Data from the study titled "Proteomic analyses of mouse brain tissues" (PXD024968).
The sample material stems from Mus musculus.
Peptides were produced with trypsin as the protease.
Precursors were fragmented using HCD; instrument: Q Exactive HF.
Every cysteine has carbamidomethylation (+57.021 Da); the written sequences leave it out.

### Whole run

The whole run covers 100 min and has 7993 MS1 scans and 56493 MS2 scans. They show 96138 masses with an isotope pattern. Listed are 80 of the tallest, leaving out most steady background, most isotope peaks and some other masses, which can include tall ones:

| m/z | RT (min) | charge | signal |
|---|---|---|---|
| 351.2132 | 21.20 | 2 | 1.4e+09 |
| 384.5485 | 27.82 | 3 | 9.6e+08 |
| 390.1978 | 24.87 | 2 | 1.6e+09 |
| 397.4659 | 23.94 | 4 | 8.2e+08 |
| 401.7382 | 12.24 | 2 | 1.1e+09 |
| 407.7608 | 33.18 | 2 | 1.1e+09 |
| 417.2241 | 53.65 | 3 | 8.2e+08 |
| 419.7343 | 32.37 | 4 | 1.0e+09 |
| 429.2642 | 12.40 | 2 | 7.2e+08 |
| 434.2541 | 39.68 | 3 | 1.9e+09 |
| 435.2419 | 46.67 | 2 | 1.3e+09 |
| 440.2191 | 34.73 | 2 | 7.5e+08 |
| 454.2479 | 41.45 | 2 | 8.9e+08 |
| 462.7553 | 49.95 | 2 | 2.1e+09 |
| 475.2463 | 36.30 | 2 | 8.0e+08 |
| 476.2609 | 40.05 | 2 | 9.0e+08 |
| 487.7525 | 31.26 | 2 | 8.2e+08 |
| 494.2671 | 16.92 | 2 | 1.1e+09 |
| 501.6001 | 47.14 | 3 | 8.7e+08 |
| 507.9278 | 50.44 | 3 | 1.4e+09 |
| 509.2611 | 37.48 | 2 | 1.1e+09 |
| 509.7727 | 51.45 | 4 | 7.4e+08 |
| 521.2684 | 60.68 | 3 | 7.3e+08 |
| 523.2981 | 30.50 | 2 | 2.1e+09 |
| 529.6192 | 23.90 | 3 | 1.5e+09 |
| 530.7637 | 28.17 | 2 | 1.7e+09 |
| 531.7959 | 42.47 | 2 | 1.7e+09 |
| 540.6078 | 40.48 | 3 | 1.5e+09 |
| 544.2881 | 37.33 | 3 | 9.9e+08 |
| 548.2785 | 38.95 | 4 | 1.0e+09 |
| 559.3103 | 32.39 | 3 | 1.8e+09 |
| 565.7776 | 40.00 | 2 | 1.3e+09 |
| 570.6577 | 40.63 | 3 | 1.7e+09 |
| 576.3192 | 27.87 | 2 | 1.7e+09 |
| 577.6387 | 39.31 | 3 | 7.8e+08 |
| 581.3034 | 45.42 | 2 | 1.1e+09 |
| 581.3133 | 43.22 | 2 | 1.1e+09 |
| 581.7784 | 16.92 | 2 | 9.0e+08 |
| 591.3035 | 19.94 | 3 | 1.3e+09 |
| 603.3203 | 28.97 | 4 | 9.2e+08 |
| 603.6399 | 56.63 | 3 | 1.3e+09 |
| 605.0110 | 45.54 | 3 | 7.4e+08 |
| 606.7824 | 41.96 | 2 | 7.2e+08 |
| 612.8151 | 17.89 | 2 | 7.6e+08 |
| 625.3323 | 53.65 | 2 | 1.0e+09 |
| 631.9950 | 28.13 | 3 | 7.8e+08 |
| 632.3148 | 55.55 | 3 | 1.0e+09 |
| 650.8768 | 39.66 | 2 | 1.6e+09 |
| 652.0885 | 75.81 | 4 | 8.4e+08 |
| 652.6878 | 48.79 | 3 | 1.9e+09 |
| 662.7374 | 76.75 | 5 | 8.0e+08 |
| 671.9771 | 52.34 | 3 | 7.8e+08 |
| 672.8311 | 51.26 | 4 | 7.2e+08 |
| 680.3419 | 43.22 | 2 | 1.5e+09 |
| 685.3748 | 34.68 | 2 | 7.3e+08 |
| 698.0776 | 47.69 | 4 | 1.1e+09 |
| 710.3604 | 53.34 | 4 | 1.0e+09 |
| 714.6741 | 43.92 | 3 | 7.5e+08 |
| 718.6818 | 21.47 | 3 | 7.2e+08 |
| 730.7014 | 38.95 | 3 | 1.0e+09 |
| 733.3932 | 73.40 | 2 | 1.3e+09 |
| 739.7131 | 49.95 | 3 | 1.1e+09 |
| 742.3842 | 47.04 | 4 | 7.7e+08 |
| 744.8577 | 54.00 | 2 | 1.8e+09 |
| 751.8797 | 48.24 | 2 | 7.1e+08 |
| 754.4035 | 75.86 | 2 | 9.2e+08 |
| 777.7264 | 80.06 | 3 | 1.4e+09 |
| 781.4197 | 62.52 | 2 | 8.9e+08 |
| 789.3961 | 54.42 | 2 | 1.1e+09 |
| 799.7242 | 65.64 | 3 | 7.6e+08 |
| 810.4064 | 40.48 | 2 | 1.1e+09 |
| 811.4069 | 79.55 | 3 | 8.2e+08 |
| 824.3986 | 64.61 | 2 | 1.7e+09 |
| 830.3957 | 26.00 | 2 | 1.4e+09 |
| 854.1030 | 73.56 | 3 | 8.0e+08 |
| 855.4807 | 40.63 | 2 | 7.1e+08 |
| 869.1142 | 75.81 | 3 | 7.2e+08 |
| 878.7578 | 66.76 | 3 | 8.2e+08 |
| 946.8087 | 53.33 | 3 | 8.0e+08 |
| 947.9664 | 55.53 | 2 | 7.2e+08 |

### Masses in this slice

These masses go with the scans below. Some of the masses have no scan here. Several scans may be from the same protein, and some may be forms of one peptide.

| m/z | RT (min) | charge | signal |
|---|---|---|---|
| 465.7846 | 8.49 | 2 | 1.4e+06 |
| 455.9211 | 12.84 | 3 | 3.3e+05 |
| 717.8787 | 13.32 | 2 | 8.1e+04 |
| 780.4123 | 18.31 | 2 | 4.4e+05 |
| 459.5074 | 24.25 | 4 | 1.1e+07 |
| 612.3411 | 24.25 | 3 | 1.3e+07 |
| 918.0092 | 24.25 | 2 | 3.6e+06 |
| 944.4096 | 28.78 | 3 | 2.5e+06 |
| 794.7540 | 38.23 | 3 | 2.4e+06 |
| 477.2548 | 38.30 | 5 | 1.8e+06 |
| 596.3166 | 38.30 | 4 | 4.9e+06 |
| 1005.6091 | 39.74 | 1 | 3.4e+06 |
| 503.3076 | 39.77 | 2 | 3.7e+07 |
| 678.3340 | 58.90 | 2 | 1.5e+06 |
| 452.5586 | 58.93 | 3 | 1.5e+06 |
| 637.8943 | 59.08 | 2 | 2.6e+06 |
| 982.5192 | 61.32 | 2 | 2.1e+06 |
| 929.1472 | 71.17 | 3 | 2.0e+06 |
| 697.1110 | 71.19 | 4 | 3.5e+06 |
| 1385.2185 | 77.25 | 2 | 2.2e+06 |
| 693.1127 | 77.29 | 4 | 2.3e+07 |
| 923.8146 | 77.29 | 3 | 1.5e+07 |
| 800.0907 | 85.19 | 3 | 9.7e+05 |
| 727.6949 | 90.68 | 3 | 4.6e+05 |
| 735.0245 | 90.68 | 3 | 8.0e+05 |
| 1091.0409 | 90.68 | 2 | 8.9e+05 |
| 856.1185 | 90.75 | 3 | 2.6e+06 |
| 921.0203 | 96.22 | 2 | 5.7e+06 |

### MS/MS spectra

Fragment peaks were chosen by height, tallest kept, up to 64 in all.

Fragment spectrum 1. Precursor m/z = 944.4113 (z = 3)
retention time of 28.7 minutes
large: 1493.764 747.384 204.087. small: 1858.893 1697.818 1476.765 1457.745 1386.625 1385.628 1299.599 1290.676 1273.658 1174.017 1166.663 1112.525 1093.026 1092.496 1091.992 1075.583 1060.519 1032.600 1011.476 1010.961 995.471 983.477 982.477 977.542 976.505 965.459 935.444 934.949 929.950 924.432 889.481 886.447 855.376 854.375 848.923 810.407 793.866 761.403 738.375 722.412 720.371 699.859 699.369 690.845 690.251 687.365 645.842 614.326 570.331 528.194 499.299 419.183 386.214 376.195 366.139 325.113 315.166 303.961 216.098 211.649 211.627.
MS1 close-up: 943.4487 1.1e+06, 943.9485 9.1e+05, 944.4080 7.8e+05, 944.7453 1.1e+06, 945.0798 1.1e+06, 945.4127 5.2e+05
Match: TN(+1540.53)VSKFDLPNR (fairly high)
Fragment matches: 204.087 HexNAc | 216.098 b2 | 315.166 b3 | 366.139 HexHexNAc | 386.214 y3 | 499.299 y4 | 528.194 Hex2HexNAc | 614.326 y5 | 645.842 Y0++ | 747.384 Y1++ | 761.403 y6 | 848.923 Y2++ | 889.481 y7 | 929.950 Y3++ | 1075.583 y9 | 1091.992 Y5++ | 1092.496 Y5++ isotope | 1290.676 Y0 | 1493.764 Y1 | 1858.893 Y3

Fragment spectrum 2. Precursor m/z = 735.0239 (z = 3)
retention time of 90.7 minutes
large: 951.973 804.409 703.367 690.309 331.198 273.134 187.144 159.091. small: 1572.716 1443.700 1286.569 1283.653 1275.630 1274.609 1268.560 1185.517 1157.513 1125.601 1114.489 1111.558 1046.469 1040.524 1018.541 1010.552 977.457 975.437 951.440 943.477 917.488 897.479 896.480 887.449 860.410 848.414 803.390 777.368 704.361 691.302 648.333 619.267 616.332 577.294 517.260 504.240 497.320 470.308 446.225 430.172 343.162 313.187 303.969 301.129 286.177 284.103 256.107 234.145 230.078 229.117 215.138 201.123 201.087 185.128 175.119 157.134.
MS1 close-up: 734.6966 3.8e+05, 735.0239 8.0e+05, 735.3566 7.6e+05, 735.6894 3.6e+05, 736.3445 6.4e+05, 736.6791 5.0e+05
Match: NWEGLESLYATLTSVADPSK with a sodium ion in place of a proton (+21.982 Da) (unlocalised) (fairly high)
Fragment matches: 159.091 imm(W) | 187.144 int TL-CO | 201.123 int SL | 215.138 int TL | 234.145 y2 | 273.134 a2 | 284.103 b2-NH3 | 286.177 int ATL | 301.129 b2 | 313.187 y3-H2O | 331.198 y3 | 430.172 b3 | 446.225 y4 | 517.260 y5 | 616.332 y6 | 703.367 y7 | 804.409 y8 | 887.449 y17++ | 917.488 y9 | 951.973 y18++ | 1018.541 y10 | 1114.489 b9 | 1185.517 b10 | 1268.560 b11-H2O | 1286.569 b11

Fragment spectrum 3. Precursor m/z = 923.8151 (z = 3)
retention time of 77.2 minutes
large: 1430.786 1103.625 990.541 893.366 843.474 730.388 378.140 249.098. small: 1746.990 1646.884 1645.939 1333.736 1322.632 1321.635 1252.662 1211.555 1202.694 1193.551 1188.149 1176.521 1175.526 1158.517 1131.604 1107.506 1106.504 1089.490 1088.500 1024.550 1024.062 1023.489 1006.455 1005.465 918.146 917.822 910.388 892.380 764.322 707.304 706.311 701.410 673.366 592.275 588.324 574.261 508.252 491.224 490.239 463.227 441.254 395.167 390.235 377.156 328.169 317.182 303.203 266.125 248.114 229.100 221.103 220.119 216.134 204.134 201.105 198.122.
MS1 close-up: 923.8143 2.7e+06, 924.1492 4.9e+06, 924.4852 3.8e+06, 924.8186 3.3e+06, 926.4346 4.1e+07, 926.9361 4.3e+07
Match: QHEITDGEITSKPMVLFLGPWSVGK (high)
Fragment matches: 198.122 int SK-H2O | 201.105 int PM-CO | 204.134 y2 | 216.134 int SK | 229.100 int PM | 248.114 b2-H2O | 249.098 b2-NH3 | 266.125 b2 | 303.203 y3 | 317.182 int TSK | 328.169 int PMV | 377.156 b3-H2O | 378.140 b3-NH3 | 390.235 y4 | 395.167 b3 | 441.254 int PMVL | 490.239 b4-H2O | 491.224 b4-NH3 | 508.252 b4 | 588.324 int PMVLF | 592.275 b5-NH3 | 673.366 y6 | 701.410 int PMVLFL | 706.311 b6-H2O | 707.304 b6-NH3 | 730.388 y7 | 764.322 b7-NH3 | 843.474 y8 | 892.380 b8-H2O | 893.366 b8-NH3 | 910.388 b8 | 918.146 p-NH3+++ | 990.541 y9 | 1005.465 b9-H2O | 1006.455 b9-NH3 | 1103.625 y10 | 1106.504 b10-H2O | 1107.506 b10-NH3 | 1131.604 y21++ | 1188.149 y22++ | 1193.551 b11-H2O | 1202.694 y11 | 1211.555 b11 | 1252.662 y23++ | 1321.635 b12-H2O | 1322.632 b12-NH3 | 1333.736 y12 | 1430.786 y13

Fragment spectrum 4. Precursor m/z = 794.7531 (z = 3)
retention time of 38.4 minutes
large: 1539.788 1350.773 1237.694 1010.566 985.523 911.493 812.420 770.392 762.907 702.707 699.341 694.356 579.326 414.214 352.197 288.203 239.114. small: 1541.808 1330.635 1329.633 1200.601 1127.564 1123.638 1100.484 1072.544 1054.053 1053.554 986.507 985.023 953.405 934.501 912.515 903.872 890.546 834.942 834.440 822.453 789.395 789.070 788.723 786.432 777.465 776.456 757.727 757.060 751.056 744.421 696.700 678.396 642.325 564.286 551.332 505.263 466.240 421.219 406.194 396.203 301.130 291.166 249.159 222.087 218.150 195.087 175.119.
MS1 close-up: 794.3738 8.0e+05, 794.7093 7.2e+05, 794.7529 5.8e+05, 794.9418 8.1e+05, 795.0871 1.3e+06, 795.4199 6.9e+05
Match: IYHTSIKPLEQSYKYNELR (high)
Fragment matches: 175.119 y1 | 249.159 a2 | 288.203 y2 | 396.203 b3-H2O | 414.214 b3 | 694.356 y5 | 702.707 y17+++ | 757.060 y18+++ | 770.392 y12++ | 789.070 p-NH3+++ | 822.453 y6 | 834.440 y13++ | 834.942 y13++ isotope | 934.501 y15++ | 985.023 y16++ | 985.523 y16++ isotope | 1053.554 y17++ | 1054.053 y17++ isotope | 1072.544 y8 | 1200.601 y9 | 1329.633 y10 | 1330.635 y10 isotope | 1539.788 y12

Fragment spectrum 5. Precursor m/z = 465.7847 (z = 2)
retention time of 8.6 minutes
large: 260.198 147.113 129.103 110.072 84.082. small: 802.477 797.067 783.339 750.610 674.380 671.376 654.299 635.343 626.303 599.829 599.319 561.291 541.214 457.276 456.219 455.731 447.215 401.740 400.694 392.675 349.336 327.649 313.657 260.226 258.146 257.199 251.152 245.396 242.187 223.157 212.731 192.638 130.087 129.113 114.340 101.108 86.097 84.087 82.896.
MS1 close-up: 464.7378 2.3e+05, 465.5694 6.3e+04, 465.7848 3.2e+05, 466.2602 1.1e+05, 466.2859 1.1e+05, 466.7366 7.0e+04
Match: KKLEGDLK (high)
Fragment matches: 84.082 imm(K-NH3) | 86.097 imm(L/I) | 101.108 a1 | 129.103 y1-H2O | 130.087 y1-NH3 | 147.113 y1 | 242.187 y2-H2O | 257.199 b2 | 260.198 y2 | 401.740 y7++ | 457.276 p-NH3++ | 561.291 y5 | 671.376 b6 | 674.380 y6 | 802.477 y7

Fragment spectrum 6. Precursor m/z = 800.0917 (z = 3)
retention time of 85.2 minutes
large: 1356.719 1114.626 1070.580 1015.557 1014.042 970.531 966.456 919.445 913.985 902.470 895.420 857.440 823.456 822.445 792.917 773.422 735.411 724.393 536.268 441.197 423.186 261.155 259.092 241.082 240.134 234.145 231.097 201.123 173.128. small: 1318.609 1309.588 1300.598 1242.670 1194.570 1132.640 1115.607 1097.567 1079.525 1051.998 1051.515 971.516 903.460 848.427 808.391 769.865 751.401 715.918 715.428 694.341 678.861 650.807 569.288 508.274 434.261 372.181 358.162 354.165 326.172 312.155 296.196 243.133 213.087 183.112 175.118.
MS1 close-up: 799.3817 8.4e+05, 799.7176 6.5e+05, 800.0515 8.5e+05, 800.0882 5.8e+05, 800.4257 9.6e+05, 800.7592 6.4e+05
Match: EEISLLEDLNQVIENRLENK (fairly high)
Fragment matches: 173.128 int IS-CO | 183.112 int IS-H2O | 201.123 int IS | 231.097 a2 | 241.082 b2-H2O | 243.133 int EI | 259.092 b2 | 261.155 y2 | 354.165 b3-H2O | 358.162 int LED | 372.181 b3 | 441.197 b4-H2O | 508.274 y8++ | 678.861 y11++ | 735.411 y12++ | 773.422 y6 | 792.917 y13++ | 848.427 y14-H2O++ | 857.440 y14++ | 902.470 y7 | 913.985 y15++ | 970.531 y16++ | 1014.042 y17++ | 1015.557 y8 | 1070.580 y18++ | 1114.626 y9 | 1242.670 y10 | 1356.719 y11

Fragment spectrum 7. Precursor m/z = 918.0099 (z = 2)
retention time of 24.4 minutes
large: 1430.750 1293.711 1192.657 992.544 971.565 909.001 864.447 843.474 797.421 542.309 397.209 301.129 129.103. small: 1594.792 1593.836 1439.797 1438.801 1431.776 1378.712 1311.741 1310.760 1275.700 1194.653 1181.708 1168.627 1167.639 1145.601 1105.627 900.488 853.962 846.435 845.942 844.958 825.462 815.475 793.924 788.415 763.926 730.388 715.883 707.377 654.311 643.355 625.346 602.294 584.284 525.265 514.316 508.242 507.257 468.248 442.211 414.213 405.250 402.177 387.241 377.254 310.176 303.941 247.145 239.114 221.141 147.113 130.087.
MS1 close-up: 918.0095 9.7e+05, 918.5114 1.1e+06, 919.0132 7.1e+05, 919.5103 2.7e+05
Match: KIYHTSIKPLEQSYK (high)
Fragment matches: 129.103 y1-H2O | 130.087 y1-NH3 | 147.113 y1 | 239.114 int HT | 301.129 int YH | 310.176 y2 | 377.254 a3 | 387.241 b3-H2O | 397.209 y3 | 402.177 int YHT | 405.250 b3 | 414.213 int IYH | 468.248 int PLEQ | 507.257 y4-H2O | 508.242 y4-NH3 | 514.316 a4 | 525.265 y4 | 542.309 b4 | 625.346 b5-H2O | 643.355 b5 | 654.311 y5 | 707.377 y12-NH3++ | 715.883 y12++ | 730.388 b6 | 788.415 y13-H2O++ | 797.421 y13++ | 815.475 a7 | 825.462 b7-H2O | 843.474 b7 | 844.958 b14++ | 846.435 y7-H2O | 853.962 y14++ | 864.447 y7 | 909.001 p-H2O++ | 971.565 b8 | 992.544 y8 | 1105.627 y9 | 1181.708 b10 | 1192.657 y10 | 1275.700 y11-H2O | 1293.711 y11 | 1310.760 b11 | 1430.750 y12 | 1438.801 b12 | 1439.797 b12 isotope | 1593.836 y13

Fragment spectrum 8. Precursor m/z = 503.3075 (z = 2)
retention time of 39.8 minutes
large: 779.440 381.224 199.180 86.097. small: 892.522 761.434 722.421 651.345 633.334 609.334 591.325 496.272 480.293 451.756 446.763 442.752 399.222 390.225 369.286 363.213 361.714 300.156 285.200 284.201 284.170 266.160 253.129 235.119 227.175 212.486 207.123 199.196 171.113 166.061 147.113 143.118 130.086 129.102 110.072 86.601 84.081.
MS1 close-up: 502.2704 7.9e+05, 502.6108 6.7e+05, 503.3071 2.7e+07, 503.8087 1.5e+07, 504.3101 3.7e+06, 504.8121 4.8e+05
Match: LIGIEVPHK (high)
Fragment matches: 84.081 imm(K-NH3) | 86.097 imm(L/I) | 110.072 imm(H) | 129.102 y1-H2O | 130.086 y1-NH3 | 143.118 int IG-CO | 147.113 y1 | 171.113 int IG | 199.180 a2 | 207.123 int PH-CO | 227.175 b2 | 235.119 int PH | 266.160 y2-H2O | 284.170 y2 | 284.201 b3 | 300.156 int GIE | 361.714 y6++ | 363.213 y3-H2O | 381.224 y3 | 390.225 y7++ | 399.222 int GIEV | 446.763 y8++ | 480.293 y4 | 591.325 y5-H2O | 609.334 y5 | 722.421 y6 | 761.434 y7-H2O | 779.440 y7 | 892.522 y8

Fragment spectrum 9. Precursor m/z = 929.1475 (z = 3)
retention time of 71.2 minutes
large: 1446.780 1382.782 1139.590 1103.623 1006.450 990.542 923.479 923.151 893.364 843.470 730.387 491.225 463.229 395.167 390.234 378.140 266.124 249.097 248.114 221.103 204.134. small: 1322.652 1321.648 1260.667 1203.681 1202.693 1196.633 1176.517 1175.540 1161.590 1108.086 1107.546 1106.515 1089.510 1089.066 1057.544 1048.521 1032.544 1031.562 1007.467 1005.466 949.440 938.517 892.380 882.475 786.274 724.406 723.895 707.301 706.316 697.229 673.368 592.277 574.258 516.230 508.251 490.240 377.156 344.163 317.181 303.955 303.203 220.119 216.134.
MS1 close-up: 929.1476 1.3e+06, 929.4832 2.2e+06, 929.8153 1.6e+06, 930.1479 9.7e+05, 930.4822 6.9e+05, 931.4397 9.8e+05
Against scan 3, this peptide measures about 16.00 Da heavier. Shared peaks include scan 3's y3, y4, y6, y7, y8, y9, y10 and y11. Moved by the same mass, divided by the ion's charge: that scan's y13 to 1446.780, y21++ to 1139.590, y23++ to 1260.667.
Match: QHEITDGEITSKPM(+15.99)VLFLGPWSVGK (high)
Fragment matches: 204.134 y2 | 216.134 int SK | 248.114 b2-H2O | 249.097 b2-NH3 | 266.124 b2 | 303.203 y3 | 317.181 int TSK | 344.163 int PM(+15.99)V | 377.156 b3-H2O | 378.140 b3-NH3 | 390.234 y4 | 395.167 b3 | 490.240 b4-H2O | 491.225 b4-NH3 | 508.251 b4 | 592.277 b5-NH3 | 673.368 y6 | 706.316 b6-H2O | 707.301 b6-NH3 | 723.895 y13++ | 730.387 y7 | 843.470 y8 | 892.380 b8-H2O | 893.364 b8-NH3 | 923.151 p-H2O+++ | 923.479 p-H2O+++ isotope | 938.517 y17++ | 990.542 y9 | 1005.466 b9-H2O | 1006.450 b9-NH3 | 1031.562 y19++ | 1048.521 b19-NH3++ | 1089.066 y20++ | 1103.623 y10 | 1106.515 b10-H2O | 1139.590 y21++ | 1202.693 y11 | 1260.667 y23++ | 1321.648 b12-H2O | 1322.652 b12-H2O isotope | 1382.782 y13-CH4SO | 1446.780 y13

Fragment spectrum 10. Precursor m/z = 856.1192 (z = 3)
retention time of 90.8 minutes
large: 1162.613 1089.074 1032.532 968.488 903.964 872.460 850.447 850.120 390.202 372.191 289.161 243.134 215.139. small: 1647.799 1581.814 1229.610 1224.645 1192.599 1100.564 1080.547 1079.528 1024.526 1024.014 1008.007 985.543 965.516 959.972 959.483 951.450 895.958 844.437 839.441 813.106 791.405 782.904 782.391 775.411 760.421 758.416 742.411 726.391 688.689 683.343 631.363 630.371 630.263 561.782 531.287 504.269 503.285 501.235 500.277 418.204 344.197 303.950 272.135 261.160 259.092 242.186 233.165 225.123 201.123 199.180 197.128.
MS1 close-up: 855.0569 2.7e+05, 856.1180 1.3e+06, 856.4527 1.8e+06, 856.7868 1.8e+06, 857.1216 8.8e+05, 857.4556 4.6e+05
Match: none found

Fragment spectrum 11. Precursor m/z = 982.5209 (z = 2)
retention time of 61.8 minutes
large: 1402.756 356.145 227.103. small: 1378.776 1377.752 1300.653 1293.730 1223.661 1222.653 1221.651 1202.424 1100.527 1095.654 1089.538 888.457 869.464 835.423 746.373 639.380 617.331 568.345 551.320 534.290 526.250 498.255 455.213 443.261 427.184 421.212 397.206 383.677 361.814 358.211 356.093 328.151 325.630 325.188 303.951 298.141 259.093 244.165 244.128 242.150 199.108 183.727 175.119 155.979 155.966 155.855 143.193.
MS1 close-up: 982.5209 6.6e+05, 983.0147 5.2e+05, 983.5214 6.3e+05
Match: unknown

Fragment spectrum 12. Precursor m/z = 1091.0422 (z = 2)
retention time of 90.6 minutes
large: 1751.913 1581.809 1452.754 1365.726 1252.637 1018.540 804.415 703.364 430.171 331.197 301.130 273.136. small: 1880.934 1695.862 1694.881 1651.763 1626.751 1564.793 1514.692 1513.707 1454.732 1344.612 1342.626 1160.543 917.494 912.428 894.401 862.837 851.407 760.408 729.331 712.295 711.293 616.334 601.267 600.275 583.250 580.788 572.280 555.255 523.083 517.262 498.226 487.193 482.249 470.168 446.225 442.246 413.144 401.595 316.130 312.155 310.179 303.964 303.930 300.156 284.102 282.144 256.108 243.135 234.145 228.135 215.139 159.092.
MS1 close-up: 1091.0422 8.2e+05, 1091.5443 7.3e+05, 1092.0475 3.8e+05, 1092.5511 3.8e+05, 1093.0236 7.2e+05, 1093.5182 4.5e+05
Against scan 2, the neutral mass is about 21.98 Da lighter. The peaks in common include that scan's y3, y4, y5, y6, y7, y8, y9 and y10.
Match: NWEGLESLYATLTSVADPSK (high)
Fragment matches: 159.092 imm(W) | 215.139 int TL | 234.145 y2 | 243.135 int LE | 273.136 a2 | 282.144 int EGL-H2O | 284.102 b2-NH3 | 300.156 int EGL | 301.130 b2 | 316.130 int WE | 331.197 y3 | 413.144 b3-NH3 | 430.171 b3 | 446.225 y4 | 470.168 b4-NH3 | 487.193 b4 | 517.262 y5 | 572.280 a5 | 583.250 b5-NH3 | 600.275 b5 | 616.334 y6 | 703.364 y7 | 712.295 b6-NH3 | 729.331 b6 | 804.415 y8 | 917.494 y9 | 1018.540 y10 | 1252.637 y12 | 1365.726 y13 | 1452.754 y14 | 1564.793 y15-NH3 | 1581.809 y15 | 1694.881 y16 | 1751.913 y17 | 1880.934 y18

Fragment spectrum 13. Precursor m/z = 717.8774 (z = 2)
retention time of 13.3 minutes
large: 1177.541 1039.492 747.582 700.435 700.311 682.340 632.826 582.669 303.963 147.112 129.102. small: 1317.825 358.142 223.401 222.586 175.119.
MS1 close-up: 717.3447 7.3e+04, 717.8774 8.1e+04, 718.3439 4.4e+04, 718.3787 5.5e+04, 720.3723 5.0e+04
Match: none found

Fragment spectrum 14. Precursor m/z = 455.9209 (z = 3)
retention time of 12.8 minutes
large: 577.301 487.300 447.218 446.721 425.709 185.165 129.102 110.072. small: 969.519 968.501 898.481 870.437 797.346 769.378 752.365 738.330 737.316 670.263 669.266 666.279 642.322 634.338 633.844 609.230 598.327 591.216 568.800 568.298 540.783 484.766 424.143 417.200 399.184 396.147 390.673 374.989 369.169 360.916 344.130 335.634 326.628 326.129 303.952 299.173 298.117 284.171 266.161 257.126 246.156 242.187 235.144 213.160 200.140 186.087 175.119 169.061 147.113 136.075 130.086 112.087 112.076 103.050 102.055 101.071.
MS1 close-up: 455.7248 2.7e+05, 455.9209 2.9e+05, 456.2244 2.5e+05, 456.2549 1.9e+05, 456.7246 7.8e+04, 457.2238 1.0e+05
Match: VLGQAKQEVEHK (high)
Fragment matches: 101.071 imm(Q) | 102.055 imm(E) | 110.072 imm(H) | 129.102 y1-H2O | 130.086 y1-NH3 | 147.113 y1 | 185.165 a2 | 213.160 b2 | 242.187 a3 | 257.126 int GQA | 266.161 y2-H2O | 284.171 y2 | 299.173 int LGQ | 484.766 y8++ | 568.298 y10-H2O++ | 568.800 y10-H2O++ isotope | 577.301 y10++ | 633.844 y11++ | 752.365 y6-NH3 | 769.378 y6

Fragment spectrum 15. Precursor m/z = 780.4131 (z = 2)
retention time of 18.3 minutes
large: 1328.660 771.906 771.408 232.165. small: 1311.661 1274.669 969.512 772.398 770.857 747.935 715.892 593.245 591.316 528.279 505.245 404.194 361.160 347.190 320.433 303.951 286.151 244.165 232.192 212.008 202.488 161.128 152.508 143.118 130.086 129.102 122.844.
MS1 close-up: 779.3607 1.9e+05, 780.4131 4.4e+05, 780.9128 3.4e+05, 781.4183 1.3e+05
Match: no confident match

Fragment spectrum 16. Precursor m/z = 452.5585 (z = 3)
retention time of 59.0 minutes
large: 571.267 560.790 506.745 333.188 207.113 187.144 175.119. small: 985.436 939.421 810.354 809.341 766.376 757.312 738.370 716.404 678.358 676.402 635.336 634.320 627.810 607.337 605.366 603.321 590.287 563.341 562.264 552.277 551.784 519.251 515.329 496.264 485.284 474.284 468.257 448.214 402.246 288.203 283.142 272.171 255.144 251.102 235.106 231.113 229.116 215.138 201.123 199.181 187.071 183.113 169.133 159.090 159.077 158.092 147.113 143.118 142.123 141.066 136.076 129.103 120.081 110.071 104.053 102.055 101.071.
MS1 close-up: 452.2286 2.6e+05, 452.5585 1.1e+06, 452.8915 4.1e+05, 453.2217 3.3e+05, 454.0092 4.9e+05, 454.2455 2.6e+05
Match: TIEGIVMAADSAR + a sodium ion in place of a proton (+21.982 Da) (site open) (fairly high)
Fragment matches: 104.053 imm(M) | 141.066 int SA-H2O | 158.092 y1-NH3 | 159.077 int SA | 175.119 y1 | 187.071 int AD | 187.144 a2 | 215.138 b2 | 333.188 y3 | 448.214 y4 | 519.251 y5 | 562.264 y11-H2O++ | 571.267 y11++ | 590.287 y6 | 607.337 a6 | 627.810 y12++ | 635.336 b6 | 766.376 b7

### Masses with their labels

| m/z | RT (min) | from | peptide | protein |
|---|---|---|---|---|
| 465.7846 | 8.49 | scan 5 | KKLEGDLK | Myh11 |
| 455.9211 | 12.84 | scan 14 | VLGQAKQEVEHK | Myh11 |
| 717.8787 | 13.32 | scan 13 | unknown | - |
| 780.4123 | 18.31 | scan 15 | unknown | - |
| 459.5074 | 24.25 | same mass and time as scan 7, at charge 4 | KIYHTSIKPLEQSYK | Srl |
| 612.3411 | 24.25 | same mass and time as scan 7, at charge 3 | KIYHTSIKPLEQSYK | Srl |
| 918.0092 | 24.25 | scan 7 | KIYHTSIKPLEQSYK | Srl |
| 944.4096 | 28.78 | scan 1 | TN(+1540.53)VSKFDLPNR | Srl |
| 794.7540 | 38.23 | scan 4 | IYHTSIKPLEQSYKYNELR | Srl |
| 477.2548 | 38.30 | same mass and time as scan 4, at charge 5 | IYHTSIKPLEQSYKYNELR | Srl |
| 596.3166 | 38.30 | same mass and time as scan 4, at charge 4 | IYHTSIKPLEQSYKYNELR | Srl |
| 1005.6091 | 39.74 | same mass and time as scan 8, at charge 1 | LIGIEVPHK | Srl |
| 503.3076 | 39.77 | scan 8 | LIGIEVPHK | Srl |
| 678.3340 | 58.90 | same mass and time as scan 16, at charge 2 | TIEGIVMAADSAR with a sodium ion in place of a proton (+21.982 Da) (unlocalised) | Srl |
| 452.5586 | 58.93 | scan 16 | TIEGIVMAADSAR + a sodium ion in place of a proton (+21.982 Da) (site open) | Srl |
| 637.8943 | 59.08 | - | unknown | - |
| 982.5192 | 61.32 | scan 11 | unknown | - |
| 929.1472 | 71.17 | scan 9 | QHEITDGEITSKPM(+15.99)VLFLGPWSVGK | Srl |
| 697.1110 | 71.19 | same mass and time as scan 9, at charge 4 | QHEITDGEITSKPM(+15.99)VLFLGPWSVGK | Srl |
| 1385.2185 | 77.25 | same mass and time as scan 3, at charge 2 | QHEITDGEITSKPMVLFLGPWSVGK | Srl |
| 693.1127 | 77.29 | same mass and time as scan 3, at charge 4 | QHEITDGEITSKPMVLFLGPWSVGK | Srl |
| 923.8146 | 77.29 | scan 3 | QHEITDGEITSKPMVLFLGPWSVGK | Srl |
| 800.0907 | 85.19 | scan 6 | EEISLLEDLNQVIENRLENK | Srl |
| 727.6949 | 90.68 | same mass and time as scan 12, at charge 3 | NWEGLESLYATLTSVADPSK | Dhrs7c |
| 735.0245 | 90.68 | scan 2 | NWEGLESLYATLTSVADPSK plus a sodium ion in place of a proton (+21.982 Da), site not determined | Dhrs7c |
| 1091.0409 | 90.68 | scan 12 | NWEGLESLYATLTSVADPSK | Dhrs7c |
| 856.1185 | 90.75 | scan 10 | unknown | - |
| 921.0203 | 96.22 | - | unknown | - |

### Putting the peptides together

- Scans 1, 3, 4, 6, 7, 8, 9 and 16: 7 peptides of Sarcalumenin (Srl, Q7TQ48). These scans cover residues 61-105, 144-156, 172-180, 309-328 and 387-397 of its 472 residues.
- Scans 5 and 14: 2 peptides of Myosin-11 (Myh11, O08638). These scans cover residues 1242-1253 and 1620-1627 of its 1972 residues.